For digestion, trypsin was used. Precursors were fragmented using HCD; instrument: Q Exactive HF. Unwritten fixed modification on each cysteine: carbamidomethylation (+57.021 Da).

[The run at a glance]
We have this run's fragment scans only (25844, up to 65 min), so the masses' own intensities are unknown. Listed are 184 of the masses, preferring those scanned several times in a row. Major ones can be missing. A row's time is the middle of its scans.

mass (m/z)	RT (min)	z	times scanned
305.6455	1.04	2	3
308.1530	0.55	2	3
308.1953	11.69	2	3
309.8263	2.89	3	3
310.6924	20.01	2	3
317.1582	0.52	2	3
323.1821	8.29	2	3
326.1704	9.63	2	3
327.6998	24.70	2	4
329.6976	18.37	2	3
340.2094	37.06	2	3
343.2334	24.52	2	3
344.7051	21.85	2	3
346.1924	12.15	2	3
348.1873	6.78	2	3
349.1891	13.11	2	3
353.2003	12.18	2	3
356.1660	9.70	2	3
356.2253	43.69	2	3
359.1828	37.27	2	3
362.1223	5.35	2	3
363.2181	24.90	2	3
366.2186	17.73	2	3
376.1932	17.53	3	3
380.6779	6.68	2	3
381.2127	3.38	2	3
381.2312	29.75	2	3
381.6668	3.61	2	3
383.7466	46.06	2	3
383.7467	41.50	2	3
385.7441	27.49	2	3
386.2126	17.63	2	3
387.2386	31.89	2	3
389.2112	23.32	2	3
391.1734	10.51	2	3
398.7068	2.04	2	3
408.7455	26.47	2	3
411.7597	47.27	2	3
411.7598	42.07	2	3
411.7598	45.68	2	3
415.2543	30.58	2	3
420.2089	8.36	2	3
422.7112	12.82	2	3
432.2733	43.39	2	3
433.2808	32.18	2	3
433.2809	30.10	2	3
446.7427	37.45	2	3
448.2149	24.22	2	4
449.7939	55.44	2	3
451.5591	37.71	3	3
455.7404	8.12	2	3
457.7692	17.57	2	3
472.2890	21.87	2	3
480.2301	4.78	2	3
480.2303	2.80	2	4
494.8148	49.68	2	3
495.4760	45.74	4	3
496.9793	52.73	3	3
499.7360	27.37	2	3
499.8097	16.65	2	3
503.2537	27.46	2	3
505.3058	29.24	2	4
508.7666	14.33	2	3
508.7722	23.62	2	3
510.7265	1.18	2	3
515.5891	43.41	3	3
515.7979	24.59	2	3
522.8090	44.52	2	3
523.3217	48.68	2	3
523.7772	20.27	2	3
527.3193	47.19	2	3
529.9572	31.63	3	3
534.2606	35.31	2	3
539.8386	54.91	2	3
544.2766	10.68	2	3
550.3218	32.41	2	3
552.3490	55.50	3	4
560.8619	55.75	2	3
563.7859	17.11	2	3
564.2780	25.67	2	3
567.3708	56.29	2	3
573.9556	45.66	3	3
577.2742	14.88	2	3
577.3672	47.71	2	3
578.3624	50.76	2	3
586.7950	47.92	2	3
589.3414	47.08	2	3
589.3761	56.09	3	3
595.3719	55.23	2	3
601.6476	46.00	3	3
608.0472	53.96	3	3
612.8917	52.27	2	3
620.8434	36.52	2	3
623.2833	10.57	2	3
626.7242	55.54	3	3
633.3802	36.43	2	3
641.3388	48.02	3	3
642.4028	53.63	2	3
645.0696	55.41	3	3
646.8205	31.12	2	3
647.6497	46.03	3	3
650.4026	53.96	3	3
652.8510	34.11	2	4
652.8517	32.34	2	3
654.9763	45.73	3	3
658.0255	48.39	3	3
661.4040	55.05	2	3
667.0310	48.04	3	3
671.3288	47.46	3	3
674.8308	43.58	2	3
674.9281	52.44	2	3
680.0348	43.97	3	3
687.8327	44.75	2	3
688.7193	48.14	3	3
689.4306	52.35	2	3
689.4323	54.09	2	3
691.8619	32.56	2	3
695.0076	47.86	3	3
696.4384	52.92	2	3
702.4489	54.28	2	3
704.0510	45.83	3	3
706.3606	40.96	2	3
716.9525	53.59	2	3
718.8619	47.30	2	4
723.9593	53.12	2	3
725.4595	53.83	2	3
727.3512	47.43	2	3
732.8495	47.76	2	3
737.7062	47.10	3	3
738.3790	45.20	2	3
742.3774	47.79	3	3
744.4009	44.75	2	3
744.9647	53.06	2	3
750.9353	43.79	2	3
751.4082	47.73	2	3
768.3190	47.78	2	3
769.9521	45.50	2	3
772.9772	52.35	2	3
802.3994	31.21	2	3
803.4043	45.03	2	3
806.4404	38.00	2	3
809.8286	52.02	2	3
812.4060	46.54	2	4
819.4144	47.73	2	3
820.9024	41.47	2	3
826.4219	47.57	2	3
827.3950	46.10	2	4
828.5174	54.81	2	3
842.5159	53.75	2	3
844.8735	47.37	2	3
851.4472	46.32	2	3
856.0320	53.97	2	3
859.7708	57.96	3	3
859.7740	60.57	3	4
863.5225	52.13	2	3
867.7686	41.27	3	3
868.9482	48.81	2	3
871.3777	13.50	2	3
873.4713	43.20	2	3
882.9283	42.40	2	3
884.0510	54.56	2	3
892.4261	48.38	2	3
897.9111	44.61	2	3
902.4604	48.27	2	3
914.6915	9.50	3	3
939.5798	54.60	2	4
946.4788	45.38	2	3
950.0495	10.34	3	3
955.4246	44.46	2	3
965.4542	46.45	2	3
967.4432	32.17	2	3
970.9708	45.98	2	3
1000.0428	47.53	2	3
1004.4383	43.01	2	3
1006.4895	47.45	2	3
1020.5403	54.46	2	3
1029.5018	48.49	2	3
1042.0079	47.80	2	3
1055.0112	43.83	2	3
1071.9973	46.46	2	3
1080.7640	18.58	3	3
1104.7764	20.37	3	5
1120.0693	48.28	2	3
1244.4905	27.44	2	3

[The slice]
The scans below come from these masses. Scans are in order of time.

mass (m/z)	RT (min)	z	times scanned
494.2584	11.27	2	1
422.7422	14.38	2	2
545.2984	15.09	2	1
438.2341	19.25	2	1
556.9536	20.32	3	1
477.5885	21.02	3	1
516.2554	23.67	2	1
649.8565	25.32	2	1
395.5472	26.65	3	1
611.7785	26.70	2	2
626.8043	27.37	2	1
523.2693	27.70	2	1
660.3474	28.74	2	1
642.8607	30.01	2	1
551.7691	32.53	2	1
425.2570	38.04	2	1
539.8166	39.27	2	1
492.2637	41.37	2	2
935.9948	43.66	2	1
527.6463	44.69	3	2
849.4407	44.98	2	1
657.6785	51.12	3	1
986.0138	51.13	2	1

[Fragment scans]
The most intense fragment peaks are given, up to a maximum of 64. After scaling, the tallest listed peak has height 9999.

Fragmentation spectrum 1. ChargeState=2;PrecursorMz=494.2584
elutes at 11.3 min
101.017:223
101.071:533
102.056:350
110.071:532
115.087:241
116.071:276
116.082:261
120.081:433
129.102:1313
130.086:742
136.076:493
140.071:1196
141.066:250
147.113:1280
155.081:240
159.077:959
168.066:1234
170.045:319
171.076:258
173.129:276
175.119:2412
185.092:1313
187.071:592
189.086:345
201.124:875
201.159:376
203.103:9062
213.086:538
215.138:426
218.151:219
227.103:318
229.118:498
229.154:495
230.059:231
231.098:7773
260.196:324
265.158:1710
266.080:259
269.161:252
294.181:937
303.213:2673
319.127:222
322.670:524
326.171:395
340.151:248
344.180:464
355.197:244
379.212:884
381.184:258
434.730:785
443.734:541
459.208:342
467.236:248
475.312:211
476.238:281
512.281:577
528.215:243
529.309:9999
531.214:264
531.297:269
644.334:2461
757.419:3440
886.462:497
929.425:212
Matches:
- TELDPEKR - 99%
Interpreted peaks: y4 529.309 | a2 203.103 | b2 231.098 | y6 757.419 | y2 303.213 | y5 644.334 | y1 175.119 | y4²⁺ 265.158 | y6²⁺ 379.212 | internal LD-CO 201.124 | y7-H2O²⁺ 434.730 | y4-NH3 512.281 | y7²⁺ 443.734 | b2-H2O 213.086 | y5²⁺ 322.670 | internal LD 229.118 | y7 886.462 | b3 344.180 | b3-H2O 326.171 | immonium E 102.056 | b4 459.208 | internal PE 227.103 | internal PEK 355.197

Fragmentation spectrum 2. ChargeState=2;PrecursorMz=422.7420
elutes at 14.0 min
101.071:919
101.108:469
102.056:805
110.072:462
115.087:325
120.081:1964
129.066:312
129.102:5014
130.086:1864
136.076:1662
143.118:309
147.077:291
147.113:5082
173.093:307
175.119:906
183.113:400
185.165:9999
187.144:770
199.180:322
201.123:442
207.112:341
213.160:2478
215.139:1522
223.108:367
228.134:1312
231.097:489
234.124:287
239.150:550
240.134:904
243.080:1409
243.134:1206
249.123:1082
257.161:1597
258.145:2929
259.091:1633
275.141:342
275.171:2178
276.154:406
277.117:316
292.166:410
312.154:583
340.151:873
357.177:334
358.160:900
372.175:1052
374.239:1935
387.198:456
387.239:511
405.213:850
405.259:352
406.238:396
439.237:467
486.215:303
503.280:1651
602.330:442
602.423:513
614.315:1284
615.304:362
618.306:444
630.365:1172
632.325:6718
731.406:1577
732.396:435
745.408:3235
Matches:
- VLEEVQK - 99%
Interpreted peaks: a2 185.165 | y5 632.325 | y1 147.113 | y1-H2O 129.102 | y6 745.408 | y2-NH3 258.145 | b2 213.160 | y2 275.171 | y3 374.239 | y1-NH3 130.086 | y4 503.280 | internal EE 259.091 | y2-H2O 257.161 | internal LE-CO 215.139 | internal VQ 228.134 | y5-H2O 614.315 | internal LE 243.134 | internal LEE 372.175 | immonium Q 101.071 | internal EEV 358.160 | internal EEV-H2O 340.151 | immonium E 102.056 | internal EE-CO 231.097 | immonium K 101.108 | y5-NH3 615.304 | internal EVQ 357.177

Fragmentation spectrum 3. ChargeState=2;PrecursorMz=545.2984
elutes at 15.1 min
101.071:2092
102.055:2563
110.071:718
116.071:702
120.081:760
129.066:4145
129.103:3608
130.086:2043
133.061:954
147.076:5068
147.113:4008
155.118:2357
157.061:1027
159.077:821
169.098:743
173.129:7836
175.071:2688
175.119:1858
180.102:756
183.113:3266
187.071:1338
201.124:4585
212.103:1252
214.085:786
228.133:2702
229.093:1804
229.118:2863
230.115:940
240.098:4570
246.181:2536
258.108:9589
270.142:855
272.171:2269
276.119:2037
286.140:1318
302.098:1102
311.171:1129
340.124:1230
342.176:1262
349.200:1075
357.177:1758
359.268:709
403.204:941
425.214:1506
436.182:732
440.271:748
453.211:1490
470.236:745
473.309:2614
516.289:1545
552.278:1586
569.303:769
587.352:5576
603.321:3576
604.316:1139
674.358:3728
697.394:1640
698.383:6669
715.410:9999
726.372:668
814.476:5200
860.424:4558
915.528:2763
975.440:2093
Matches:
- SSTVQNGGLVK - 99%
Interpreted peaks: y7 715.410 | b3-H2O 258.108 | internal TV-CO 173.129 | y7-NH3 698.383 | y6 587.352 | y8 814.476 | a2 147.076 | internal TV 201.124 | y1 147.113 | y1-H2O 129.103 | internal TV-H2O 183.113 | y9 915.528 | internal VQ 228.133 | b2 175.071 | y5 473.309 | y2 246.181 | immonium Q 101.071 | y1-NH3 130.086 | b3 276.119 | internal NGG 229.093 | b4-H2O 357.177 | internal VQN 342.176 | b2-H2O 157.061 | y3 359.268

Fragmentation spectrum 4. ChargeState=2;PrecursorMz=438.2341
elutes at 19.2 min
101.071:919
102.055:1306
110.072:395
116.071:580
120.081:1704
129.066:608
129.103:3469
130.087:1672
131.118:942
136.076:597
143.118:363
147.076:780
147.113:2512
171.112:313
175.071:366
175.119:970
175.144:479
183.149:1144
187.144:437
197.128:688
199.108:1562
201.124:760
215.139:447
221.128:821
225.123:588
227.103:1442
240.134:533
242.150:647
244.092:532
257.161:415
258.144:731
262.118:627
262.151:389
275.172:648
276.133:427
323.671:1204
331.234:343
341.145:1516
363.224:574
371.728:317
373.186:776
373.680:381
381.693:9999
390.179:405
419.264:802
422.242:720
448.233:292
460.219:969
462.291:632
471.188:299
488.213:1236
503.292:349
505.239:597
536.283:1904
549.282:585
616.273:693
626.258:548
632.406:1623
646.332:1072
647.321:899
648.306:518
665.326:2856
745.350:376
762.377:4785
Matches:
- LPENFQK - 98%
Interpreted peaks: y6²⁺ 381.693 | y6 762.377 | y1-H2O 129.103 | y5 665.326 | y1 147.113 | y4 536.283 | immonium F 120.081 | y1-NH3 130.087 | internal PE-CO 199.108 | internal PEN 341.145 | internal PE 227.103 | immonium E 102.055 | internal PENF 488.213 | a2 183.149 | immonium Q 101.071 | y5-H2O 647.321 | y2-NH3 258.144 | y3 422.242 | internal PENFQ 616.273 | y2 275.172 | internal NF 262.118 | internal EN 244.092 | internal FQ 276.133 | y2-H2O 257.161 | internal NFQ 390.179 | y6-NH3 745.350

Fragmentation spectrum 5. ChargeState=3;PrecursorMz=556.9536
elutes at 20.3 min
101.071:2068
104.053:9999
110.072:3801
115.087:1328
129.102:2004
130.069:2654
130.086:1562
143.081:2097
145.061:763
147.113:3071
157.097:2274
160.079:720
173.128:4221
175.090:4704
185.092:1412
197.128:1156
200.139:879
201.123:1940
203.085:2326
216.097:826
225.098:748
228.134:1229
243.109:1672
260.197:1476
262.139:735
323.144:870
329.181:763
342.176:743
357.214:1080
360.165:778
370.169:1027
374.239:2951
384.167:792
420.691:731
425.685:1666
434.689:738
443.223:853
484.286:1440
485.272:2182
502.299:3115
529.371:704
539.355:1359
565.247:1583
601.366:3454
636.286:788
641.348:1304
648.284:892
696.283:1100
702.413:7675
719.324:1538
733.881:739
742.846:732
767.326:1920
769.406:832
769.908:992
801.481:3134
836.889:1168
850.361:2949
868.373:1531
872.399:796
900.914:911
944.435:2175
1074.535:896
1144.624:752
Matches:
- MAGQHGNATVTVQNLK - 99%
Interpreted peaks: immonium M 104.053 | y6 702.413 | a2 175.090 | internal TV-CO 173.128 | immonium H 110.072 | y5 601.366 | y7 801.481 | y4 502.299 | y1 147.113 | y3 374.239 | b9-H2O 850.361 | b2 203.085 | y4-NH3 485.272 | immonium Q 101.071 | y1-H2O 129.102 | internal TV 201.123 | b8 767.326 | internal QN 243.109 | b9-H2O²⁺ 425.685 | y1-NH3 130.086 | b9 868.373 | y2 260.197 | y4-H2O 484.286 | y12²⁺ 641.348 | internal VQ 228.134 | b7 696.283 | y3-NH3 357.214 | y15²⁺ iso1 769.908 | internal VQ-CO 200.139 | internal GQH 323.144 | internal TVQN 443.223 | y15²⁺ 769.406 | b8²⁺ 384.167 | internal TVQ 329.181 | y11 1144.624 | internal VQN 342.176 | y14²⁺ 733.881 | b9²⁺ 434.689

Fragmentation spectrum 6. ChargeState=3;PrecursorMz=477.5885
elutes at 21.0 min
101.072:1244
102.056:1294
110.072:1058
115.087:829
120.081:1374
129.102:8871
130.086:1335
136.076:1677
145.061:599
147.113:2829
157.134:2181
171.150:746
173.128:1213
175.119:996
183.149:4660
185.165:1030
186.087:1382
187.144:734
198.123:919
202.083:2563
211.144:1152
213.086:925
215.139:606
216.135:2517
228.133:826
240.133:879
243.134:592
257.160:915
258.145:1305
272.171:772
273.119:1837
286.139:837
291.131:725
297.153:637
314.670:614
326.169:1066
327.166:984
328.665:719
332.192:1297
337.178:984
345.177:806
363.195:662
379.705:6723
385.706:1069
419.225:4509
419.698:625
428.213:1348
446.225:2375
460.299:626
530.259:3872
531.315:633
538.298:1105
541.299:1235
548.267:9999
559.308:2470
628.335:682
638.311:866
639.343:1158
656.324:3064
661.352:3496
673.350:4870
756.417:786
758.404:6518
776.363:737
Matches:
- SKETLNPLESGQK - 99%
Interpreted peaks: y5 548.267 | y1-H2O 129.102 | y7²⁺ 379.705 | y7 758.404 | b6 673.350 | internal PL-CO 183.149 | y4 419.225 | y5-H2O 530.259 | y6 661.352 | b6-NH3 656.324 | y1 147.113 | b2 216.135 | b5 559.308 | b4 446.225 | internal SGQ 273.119 | internal GQ 186.087 | b4-H2O 428.213 | y1-NH3 130.086 | y2-NH3 258.145 | y3 332.192 | immonium E 102.056 | immonium Q 101.072 | b5-H2O 541.299 | internal PL 211.144 | b7²⁺ 385.706 | b3-H2O 327.166 | b6²⁺ 337.178 | b2-H2O 198.123 | y2-H2O 257.160 | internal LN 228.133 | b3 345.177 | internal TL-CO 187.144 | b6-NH3²⁺ 328.665 | a5 531.315 | internal TL 215.139 | internal SG 145.061 | internal LE 243.134

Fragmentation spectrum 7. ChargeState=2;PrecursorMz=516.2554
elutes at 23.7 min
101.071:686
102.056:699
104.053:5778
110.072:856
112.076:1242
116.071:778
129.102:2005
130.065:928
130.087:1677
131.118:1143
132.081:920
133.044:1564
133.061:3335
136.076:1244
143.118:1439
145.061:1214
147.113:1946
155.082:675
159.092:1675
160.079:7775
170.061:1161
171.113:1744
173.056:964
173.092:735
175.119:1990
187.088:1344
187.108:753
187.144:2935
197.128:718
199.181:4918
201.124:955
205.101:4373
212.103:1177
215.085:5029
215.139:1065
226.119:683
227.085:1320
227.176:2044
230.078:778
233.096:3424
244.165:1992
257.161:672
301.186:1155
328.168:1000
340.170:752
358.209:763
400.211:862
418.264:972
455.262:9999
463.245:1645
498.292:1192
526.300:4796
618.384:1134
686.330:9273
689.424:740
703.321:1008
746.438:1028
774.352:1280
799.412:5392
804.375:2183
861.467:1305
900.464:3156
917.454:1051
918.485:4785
Matches:
- MTLCAPGGPK - 99%
Interpreted peaks: y5 455.262 | y7 686.330 | immonium M 104.053 | y8 799.412 | b2-H2O 215.085 | y6 526.300 | a2 205.101 | b2 233.096 | y9 900.464 | internal TL-CO 187.144 | y1-H2O 129.102 | y2 244.165 | y1 147.113 | y1-NH3 130.087 | immonium C(cam) 133.044 | internal PGG 212.103 | y3 301.186 | internal TL 215.139 | b3-H2O 328.168 | y8²⁺ 400.211 | y4 358.209 | internal TL-H2O 197.128 | internal APG 226.119 | internal PG 155.082

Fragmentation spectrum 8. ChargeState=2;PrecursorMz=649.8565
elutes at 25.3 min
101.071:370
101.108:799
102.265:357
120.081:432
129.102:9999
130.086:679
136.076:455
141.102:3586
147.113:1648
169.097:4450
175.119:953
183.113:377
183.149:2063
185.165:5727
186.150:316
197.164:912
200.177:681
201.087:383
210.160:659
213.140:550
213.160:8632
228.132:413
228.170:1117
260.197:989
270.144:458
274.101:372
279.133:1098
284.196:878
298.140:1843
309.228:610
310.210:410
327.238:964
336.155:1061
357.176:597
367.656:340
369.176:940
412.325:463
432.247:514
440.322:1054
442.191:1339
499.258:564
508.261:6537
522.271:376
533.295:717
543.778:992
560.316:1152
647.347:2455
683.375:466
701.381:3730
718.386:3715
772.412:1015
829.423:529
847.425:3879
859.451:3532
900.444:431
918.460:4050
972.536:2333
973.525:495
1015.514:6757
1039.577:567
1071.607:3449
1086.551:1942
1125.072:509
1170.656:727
Matches:
- VLAPAEASSNLAR - 99%
Interpreted peaks: b2 213.160 | y10 1015.514 | y10²⁺ 508.261 | a2 185.165 | internal AP 169.097 | y9 918.460 | y8 847.425 | y7 718.386 | internal AP-CO 141.102 | y6 647.347 | y11 1086.551 | internal PAE 298.140 | y5 560.316 | y11²⁺ 543.778 | y1 175.119 | internal APAE 369.176 | b3 284.196 | y10-H2O²⁺ 499.258 | y8-H2O 829.423 | y9-H2O 900.444 | internal NL 228.132 | internal AE 201.087

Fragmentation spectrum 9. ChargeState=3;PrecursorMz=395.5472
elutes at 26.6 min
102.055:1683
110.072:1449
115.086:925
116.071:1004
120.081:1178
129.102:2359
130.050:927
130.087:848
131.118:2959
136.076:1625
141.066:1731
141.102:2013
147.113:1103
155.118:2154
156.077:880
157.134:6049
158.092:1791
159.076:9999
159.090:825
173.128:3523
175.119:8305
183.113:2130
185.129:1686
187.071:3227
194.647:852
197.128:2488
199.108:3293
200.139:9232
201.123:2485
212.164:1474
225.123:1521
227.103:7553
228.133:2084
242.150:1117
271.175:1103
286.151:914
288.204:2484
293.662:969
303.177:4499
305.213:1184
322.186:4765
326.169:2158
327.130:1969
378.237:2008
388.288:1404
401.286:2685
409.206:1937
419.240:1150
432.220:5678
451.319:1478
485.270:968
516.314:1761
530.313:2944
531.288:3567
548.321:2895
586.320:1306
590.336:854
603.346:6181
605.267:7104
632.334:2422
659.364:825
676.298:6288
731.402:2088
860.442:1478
Matches:
- NIPEVTVEQR - 99%
Interpreted peaks: a2 200.139 | y1 175.119 | y3 432.220 | y2 303.177 | y4 531.288 | y5 632.334 | internal PEV 326.169 | y6 731.402 | b2 228.133 | y1-NH3 158.092 | immonium E 102.055 | y7 860.442 | y2-NH3 286.151

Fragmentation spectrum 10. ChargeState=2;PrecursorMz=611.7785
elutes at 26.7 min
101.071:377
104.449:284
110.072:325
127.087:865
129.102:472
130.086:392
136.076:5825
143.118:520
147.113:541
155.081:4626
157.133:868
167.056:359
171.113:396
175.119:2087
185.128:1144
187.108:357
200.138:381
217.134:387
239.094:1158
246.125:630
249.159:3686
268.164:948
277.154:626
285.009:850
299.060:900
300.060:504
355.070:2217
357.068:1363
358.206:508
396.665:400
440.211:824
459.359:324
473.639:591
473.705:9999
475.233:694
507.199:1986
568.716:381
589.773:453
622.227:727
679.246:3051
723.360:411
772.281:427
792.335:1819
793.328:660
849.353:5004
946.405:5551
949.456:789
Matches:
- IYPGLGDCGDR - 99%
Interpreted peaks: y9²⁺ 473.705 | immonium Y 136.076 | y9 946.405 | y8 849.353 | internal PG 155.081 | a2 249.159 | y6 679.246 | y1 175.119 | y4 507.199 | y7 792.335 | internal PGL 268.164 | internal PG-CO 127.087 | internal PGLGD 440.211 | y5 622.227 | b2 277.154 | internal GL-CO 143.118 | y7²⁺ 396.665 | internal GL 171.113

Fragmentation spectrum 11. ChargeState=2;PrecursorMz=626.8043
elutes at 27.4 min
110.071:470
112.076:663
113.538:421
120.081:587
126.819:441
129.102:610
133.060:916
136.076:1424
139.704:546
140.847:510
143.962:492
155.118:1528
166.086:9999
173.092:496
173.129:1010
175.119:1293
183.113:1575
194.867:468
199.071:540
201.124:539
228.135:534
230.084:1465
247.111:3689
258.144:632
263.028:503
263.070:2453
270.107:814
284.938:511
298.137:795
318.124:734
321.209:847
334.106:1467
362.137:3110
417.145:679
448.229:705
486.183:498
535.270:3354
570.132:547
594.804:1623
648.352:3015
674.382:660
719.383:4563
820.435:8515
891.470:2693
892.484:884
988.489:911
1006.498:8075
Matches:
- VM[Oxidation]DATAISLCR - 99%
Interpreted peaks: y7 820.435 | y9 1006.498 | y6 719.383 | b2 247.111 | y4 535.270 | b3 362.137 | y5 648.352 | y8 891.470 | internal M[Oxidation]D 263.070 | p-CH4SO²⁺ 594.804 | b2-CH4SO 183.113 | internal M[Oxidation]DA 334.106 | y1 175.119 | internal IS-CO 173.129 | y9-H2O 988.489 | b3-CH4SO 298.137 | y2-NH3 318.124 | y3 448.229 | internal IS 201.124 | internal AT 173.092

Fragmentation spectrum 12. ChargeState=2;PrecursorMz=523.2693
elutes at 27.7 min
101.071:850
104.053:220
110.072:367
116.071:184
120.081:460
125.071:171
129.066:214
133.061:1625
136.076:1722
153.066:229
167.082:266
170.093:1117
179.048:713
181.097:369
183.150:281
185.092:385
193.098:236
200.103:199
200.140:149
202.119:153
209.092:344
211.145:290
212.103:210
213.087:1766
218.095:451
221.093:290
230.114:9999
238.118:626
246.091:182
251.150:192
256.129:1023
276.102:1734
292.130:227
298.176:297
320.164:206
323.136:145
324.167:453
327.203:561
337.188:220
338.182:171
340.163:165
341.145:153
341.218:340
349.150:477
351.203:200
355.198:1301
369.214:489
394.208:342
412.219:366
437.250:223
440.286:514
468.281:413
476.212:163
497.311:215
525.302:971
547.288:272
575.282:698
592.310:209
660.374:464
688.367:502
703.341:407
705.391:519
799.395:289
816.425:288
Matches:
- IPSAVGYQPN - 99%
Interpreted peaks: y2 230.114 | y2-NH3 213.087 | immonium Y 136.076 | y1 133.061 | internal PSAV 355.198 | internal PSA 256.129 | b6 525.302 | immonium Q 101.071 | internal PSAVGY 575.282 | internal PSA-H2O 238.118 | a5 440.286 | b7 688.367 | b4 369.214 | internal GYQ 349.150 | a7 660.374 | b5 468.281 | internal PS 185.092 | internal PSAVG 412.219 | a4 341.218 | b3 298.176 | b2 211.145 | internal GY 221.093 | b8-NH3 799.395 | b8 816.425 | a2 183.150 | internal PS-H2O 167.082 | internal GY-CO 193.098 | internal YQ 292.130 | a6 497.311 | y2-H2O 212.103 | b4-H2O 351.203 | y3-H2O 340.163 | y3-NH3 341.145

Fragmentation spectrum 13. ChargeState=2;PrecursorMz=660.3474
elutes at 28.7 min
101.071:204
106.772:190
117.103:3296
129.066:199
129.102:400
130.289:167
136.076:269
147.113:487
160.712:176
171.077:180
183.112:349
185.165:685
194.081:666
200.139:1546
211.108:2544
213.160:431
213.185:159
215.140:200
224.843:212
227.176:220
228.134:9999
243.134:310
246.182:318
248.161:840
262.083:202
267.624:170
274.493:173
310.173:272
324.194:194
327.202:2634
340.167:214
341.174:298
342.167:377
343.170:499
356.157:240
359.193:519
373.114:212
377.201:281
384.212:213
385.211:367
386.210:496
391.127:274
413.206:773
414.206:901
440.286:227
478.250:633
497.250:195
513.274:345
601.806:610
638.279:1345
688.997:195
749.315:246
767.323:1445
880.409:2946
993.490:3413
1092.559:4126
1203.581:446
Matches:
- VQVILECTETK - 99%
Interpreted peaks: b2 228.134 | y9 1092.559 | y8 993.490 | y7 880.409 | b3 327.202 | b2-NH3 211.108 | a2 200.139 | y6 767.323 | y5 638.279 | y2 248.161 | internal VI-CO 185.165 | y4 478.250 | y10-H2O²⁺ 601.806 | y3-H2O 359.193 | y1 147.113 | y10-NH3 1203.581 | internal VI 213.160 | y1-H2O 129.102 | internal LE 243.134 | y3 377.201 | internal ECT 391.127 | b3-NH3 310.173 | y6-H2O 749.315 | b4 440.286 | internal IL 227.176 | immonium Q 101.071 | internal CT 262.083 | internal LE-CO 215.140 | y8²⁺ 497.250

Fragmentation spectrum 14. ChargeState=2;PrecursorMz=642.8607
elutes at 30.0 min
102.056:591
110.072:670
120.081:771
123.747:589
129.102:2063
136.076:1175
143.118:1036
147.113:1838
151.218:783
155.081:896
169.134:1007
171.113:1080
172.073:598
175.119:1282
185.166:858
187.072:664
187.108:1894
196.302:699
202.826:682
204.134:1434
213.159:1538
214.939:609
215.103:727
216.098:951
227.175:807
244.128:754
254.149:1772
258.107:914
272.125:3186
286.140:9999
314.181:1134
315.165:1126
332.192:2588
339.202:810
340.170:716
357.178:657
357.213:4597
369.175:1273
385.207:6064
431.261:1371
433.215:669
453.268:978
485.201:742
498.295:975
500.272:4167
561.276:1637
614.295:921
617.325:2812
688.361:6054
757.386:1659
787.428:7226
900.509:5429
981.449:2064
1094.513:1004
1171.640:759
Matches:
- IGDVIVAGEVQGK - 99%
Interpreted peaks: b3 286.140 | y8 787.428 | b4 385.207 | y7 688.361 | y9 900.509 | a4 357.213 | internal GDV 272.125 | y6 617.325 | y3 332.192 | y1-H2O 129.102 | y2-NH3 187.108 | y1 147.113 | internal VI 213.159 | y2 204.134 | y4 431.261 | y3-H2O 314.181 | y3-NH3 315.165 | b2 171.113 | a2 143.118 | b5 498.295 | internal AGE 258.107 | internal VI-CO 185.166 | y12 1171.640 | internal DV 215.103 | internal GE 187.072 | internal EVQ 357.178 | immonium E 102.056

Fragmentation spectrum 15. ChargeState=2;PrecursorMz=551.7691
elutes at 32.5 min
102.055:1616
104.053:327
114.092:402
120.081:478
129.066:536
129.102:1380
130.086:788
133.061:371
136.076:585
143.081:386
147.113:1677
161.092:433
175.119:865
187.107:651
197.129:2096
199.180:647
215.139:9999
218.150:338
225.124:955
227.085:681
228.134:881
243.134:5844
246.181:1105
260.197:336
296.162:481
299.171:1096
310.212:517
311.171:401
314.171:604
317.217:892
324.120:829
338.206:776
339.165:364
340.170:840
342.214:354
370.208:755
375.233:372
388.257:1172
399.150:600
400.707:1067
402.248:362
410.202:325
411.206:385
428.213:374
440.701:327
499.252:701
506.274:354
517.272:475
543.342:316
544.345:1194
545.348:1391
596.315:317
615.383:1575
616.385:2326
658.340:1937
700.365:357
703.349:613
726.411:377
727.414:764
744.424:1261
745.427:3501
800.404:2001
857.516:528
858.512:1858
Matches:
- TSNPWDLNR - 90%
Interpreted peaks: y6 800.404 | y6²⁺ 400.707 | y1 175.119 | y5 703.349 | y4 517.272 | a2 161.092 | y3 402.248
Likely also present: ELIEAGVAAVK (2+, m/z 550.32): y1 147.113 | b2 243.134 | y2 246.181 | y3 317.217 | y4 388.257 | y6 544.345 | y7 615.383 | y8 744.424

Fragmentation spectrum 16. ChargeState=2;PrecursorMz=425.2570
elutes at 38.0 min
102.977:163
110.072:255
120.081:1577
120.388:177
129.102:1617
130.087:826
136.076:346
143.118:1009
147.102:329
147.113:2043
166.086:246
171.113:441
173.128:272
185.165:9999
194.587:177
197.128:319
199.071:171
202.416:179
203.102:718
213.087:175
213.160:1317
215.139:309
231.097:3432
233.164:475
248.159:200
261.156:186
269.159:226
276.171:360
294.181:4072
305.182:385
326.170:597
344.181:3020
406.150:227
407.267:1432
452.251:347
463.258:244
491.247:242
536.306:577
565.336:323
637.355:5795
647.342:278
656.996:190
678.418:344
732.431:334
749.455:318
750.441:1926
Matches:
- VITELFK - 98%
Interpreted peaks: a2 185.165 | y5 637.355 | y2 294.181 | internal TE 231.097 | internal ITE 344.181 | y1 147.113 | y6 750.441 | y1-H2O 129.102 | immonium F 120.081 | y3 407.267 | b2 213.160 | y1-NH3 130.087 | internal TE-CO 203.102 | internal ITE-H2O 326.170 | y4 536.306 | y2-H2O 276.171 | y6-H2O 732.431 | internal IT-H2O 197.128 | internal IT 215.139 | internal TELF 491.247 | internal TE-H2O 213.087

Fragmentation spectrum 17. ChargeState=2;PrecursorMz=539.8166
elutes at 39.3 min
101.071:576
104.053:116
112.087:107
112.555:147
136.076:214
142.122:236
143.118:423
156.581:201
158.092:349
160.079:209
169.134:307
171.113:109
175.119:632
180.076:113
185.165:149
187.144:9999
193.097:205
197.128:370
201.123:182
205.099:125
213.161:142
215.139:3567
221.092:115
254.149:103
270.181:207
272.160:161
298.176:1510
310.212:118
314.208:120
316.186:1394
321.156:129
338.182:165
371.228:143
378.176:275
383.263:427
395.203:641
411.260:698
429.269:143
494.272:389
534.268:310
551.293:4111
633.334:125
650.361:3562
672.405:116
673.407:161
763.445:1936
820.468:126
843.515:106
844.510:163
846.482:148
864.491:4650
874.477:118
Matches:
- TLTLVGVGYR - 99%
Interpreted peaks: a2 187.144 | y8 864.491 | y5 551.293 | b2 215.139 | y6 650.361 | y7 763.445 | b3-H2O 298.176 | b3 316.186 | b4-H2O 411.260 | y3 395.203 | y1 175.119 | y4 494.272 | b2-H2O 197.128 | y1-NH3 158.092 | y5-NH3 534.268 | y3-NH3 378.176 | immonium Y 136.076 | internal LVG 270.181 | internal GY-CO 193.097 | y2 338.182 | internal LV-CO 185.165 | y8-H2O 846.482 | internal TLVG 371.228 | b4 429.269 | internal LV 213.161 | y2-NH3 321.156 | y6-NH3 633.334 | internal TLV 314.208 | internal GY 221.092 | immonium R-NH3 112.087

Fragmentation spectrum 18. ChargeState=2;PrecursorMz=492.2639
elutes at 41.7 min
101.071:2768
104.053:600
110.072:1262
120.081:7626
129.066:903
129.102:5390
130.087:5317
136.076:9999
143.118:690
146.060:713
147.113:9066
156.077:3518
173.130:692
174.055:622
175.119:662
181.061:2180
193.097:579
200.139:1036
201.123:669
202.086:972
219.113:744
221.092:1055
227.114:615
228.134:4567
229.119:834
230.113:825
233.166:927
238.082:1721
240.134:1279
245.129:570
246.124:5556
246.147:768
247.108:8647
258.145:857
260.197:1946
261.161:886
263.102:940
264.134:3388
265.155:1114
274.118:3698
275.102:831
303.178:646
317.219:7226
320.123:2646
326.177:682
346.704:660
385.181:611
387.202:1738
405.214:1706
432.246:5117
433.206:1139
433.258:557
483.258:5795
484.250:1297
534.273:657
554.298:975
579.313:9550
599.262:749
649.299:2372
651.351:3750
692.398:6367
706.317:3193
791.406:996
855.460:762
Matches:
- QYLFDGLK - 99%
Interpreted peaks: immonium Y 136.076 | y5 579.313 | y1 147.113 | immonium F 120.081 | y3 317.219 | y6 692.398 | p-H2O²⁺ 483.258 | y1-H2O 129.102 | y1-NH3 130.087 | y4 432.246 | b2-H2O 274.118 | a2 264.134 | b6-H2O 706.317 | a1 101.071 | internal FDG 320.123 | b5-H2O 649.299 | y2 260.197 | b3-H2O 387.202 | b3 405.214 | internal LFDG 433.206 | internal FD 263.102 | internal LF-CO 233.166 | internal LF 261.161 | b2-NH3 275.102 | y7 855.460 | y6²⁺ 346.704 | b4-H2O 534.273

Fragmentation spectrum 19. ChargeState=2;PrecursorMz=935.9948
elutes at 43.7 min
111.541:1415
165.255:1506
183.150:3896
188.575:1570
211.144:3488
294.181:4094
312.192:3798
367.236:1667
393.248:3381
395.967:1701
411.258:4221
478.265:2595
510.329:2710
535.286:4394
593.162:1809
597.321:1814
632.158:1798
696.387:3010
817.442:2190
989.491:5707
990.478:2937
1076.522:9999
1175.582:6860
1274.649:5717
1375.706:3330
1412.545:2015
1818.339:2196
Matches:
- VGEPLTVVSPIEDGPAYK - 90%
Interpreted peaks: y10 1076.522 | y11 1175.582 | y12 1274.649 | y9 989.491 | y5 535.286 | internal PLTV 411.258 | internal PLT-H2O 294.181 | internal PL-CO 183.150 | internal PLT 312.192 | internal PL 211.144 | y13 1375.706 | b7 696.387 | internal PLTVV 510.329 | y4 478.265 | b6 597.321

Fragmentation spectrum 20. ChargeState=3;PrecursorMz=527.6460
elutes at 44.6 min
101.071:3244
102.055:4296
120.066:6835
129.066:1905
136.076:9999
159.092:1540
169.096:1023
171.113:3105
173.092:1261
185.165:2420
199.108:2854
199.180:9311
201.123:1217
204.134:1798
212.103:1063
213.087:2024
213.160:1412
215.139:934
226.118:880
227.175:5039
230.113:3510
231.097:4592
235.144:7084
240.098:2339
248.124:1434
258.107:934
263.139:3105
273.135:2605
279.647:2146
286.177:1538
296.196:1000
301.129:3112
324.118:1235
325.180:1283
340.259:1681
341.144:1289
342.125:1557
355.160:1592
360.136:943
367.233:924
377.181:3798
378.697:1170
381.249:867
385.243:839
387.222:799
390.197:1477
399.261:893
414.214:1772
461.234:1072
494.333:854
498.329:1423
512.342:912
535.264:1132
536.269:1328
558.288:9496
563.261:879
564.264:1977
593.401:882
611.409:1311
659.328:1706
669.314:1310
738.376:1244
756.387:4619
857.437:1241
Matches:
- LILVTAITPTPAGEGK - 99%
Interpreted peaks: y6 558.288 | a2 199.180 | b2 227.175 | y8 756.387 | immonium E 102.055 | internal AGE-H2O 240.098 | y6²⁺ 279.647 | y2 204.134 | y7 659.328 | b3 340.259 | internal PAGE 355.160 | internal TAI 286.177 | y4 390.197 | b6 611.409 | y8-H2O 738.376 | y9 857.437 | y8²⁺ 378.697 | y5 461.234 | internal AGE 258.107 | b6-H2O 593.401 | internal PAG 226.118 | internal LVTA 385.243 | internal TAIT 387.222

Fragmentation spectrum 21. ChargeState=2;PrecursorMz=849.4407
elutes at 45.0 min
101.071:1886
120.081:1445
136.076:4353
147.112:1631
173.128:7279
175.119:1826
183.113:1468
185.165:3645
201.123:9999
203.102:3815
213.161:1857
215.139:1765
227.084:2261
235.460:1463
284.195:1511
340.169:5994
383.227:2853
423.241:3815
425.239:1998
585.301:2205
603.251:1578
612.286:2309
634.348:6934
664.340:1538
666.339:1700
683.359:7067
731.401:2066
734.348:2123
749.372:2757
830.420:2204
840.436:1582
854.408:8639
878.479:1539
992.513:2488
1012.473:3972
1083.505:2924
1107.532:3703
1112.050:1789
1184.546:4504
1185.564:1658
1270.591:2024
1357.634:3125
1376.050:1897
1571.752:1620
Matches:
- TVVTITAGTPGDFGFSK - 90%
Interpreted peaks: b2 201.123 | y8 854.408 | a2 173.128 | y12 1184.546 | y10 1012.473 | y11 1083.505 | b4-H2O 383.227 | y15²⁺ 749.372 | y5 585.301 | y1 147.112 | p-H2O²⁺ 840.436 | b2-H2O 183.113 | immonium F 120.081

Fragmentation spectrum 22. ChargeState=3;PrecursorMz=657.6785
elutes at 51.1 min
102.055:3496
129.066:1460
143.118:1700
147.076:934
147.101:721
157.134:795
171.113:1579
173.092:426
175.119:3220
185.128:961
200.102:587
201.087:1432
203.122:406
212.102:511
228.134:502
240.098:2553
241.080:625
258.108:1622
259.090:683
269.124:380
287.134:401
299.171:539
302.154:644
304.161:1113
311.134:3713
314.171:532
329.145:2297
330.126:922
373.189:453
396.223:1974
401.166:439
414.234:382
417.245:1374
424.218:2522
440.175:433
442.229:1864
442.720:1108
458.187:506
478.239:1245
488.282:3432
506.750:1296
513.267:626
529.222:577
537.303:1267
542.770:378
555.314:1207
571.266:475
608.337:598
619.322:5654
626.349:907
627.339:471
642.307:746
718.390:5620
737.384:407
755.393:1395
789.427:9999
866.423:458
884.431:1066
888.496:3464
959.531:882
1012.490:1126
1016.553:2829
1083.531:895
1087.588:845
Matches:
- EQAIIAEEAGAVAVMALER - 99%
Interpreted peaks: y7 789.427 | y5 619.322 | y6 718.390 | b3-H2O 311.134 | a1 102.055 | y8 888.496 | y4 488.282 | y1 175.119 | y10 1016.553 | b2-H2O 240.098 | b4-H2O 424.218 | b3 329.145 | b4 442.229 | internal AV-CO 143.118 | b2 258.108 | internal AV 171.113 | internal AG 129.066 | internal AE 201.087 | b7 755.393 | y3 417.245 | b5-H2O 537.303 | b5 555.314 | b10 1012.490 | y2 304.161 | b8 884.431 | internal AI 185.128 | b6 626.349 | b11 1083.531 | y9 959.531 | y11 1087.588 | internal AI-CO 157.134 | internal EE 259.090 | internal AVM 302.154 | b2-NH3 241.080 | b6-H2O 608.337 | internal QA 200.102 | internal AGAV 299.171 | internal IAE 314.171 | internal GAV 228.134 | b8-H2O 866.423 | internal AVMA 373.189 | internal AEEA 401.166 | internal AE-CO 173.092 | b7-H2O 737.384 | y2-NH3 287.134 | a4 414.234

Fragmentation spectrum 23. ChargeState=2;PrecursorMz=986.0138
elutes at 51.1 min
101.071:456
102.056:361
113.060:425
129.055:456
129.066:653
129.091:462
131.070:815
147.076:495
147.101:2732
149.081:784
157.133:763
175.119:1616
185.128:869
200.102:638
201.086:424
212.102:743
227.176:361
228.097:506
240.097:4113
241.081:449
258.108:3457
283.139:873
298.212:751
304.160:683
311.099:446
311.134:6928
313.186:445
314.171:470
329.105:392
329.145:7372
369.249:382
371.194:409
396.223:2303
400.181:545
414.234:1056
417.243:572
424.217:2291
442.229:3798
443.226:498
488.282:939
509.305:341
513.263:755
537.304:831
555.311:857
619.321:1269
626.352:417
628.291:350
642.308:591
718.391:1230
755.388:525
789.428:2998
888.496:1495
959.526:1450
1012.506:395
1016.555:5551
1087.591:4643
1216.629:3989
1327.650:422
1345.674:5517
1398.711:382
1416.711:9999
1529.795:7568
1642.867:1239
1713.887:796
The same neutral mass as scan 22, in a different charge state and at about the same time. The peaks in common include scan 22's y4, y5, y6, y7, y8, y9, y10 and y11.
Matches:
- EQAIIAEEAGAVAVMALER - 99%
Interpreted peaks: y14 1416.711 | y15 1529.795 | b3 329.145 | b3-H2O 311.134 | y10 1016.555 | y13 1345.674 | y11 1087.591 | b2-H2O 240.097 | y12 1216.629 | b4 442.229 | b2 258.108 | y7 789.428 | b4-H2O 424.217 | y1 175.119 | y8 888.496 | y9 959.526 | y5 619.321 | y16 1642.867 | y6 718.391 | a4 414.234 | y4 488.282 | internal AI 185.128 | b5 555.311 | b5-H2O 537.304 | internal AI-CO 157.133 | internal AII 298.212 | y2 304.160 | internal AG 129.066 | internal QA 200.102 | y3 417.243 | b7 755.388 | internal IAE 314.171 | immonium Q 101.071 | b2-NH3 241.081 | internal QAI 313.186 | internal AE 201.086 | y13-H2O 1327.650 | b6 626.352 | internal AIIA 369.249 | y14-H2O 1398.711 | a1 102.056 | internal II 227.176

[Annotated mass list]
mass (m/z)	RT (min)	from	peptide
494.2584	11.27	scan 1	TELDPEKR
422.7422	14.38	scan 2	VLEEVQK
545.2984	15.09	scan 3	SSTVQNGGLVK
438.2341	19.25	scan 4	LPENFQK
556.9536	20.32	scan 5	MAGQHGNATVTVQNLK
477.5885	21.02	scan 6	SKETLNPLESGQK
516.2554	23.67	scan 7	MTLCAPGGPK
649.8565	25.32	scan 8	VLAPAEASSNLAR
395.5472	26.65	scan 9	NIPEVTVEQR
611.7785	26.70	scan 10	IYPGLGDCGDR
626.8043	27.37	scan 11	VM[Oxidation]DATAISLCR
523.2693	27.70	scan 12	IPSAVGYQPN
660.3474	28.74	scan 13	VQVILECTETK
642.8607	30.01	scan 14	IGDVIVAGEVQGK
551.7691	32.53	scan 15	TSNPWDLNR
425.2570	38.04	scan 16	VITELFK
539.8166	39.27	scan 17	TLTLVGVGYR
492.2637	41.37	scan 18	QYLFDGLK
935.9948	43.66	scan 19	VGEPLTVVSPIEDGPAYK
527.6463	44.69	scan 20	LILVTAITPTPAGEGK
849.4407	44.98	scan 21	TVVTITAGTPGDFGFSK
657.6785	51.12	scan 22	EQAIIAEEAGAVAVMALER
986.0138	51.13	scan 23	EQAIIAEEAGAVAVMALER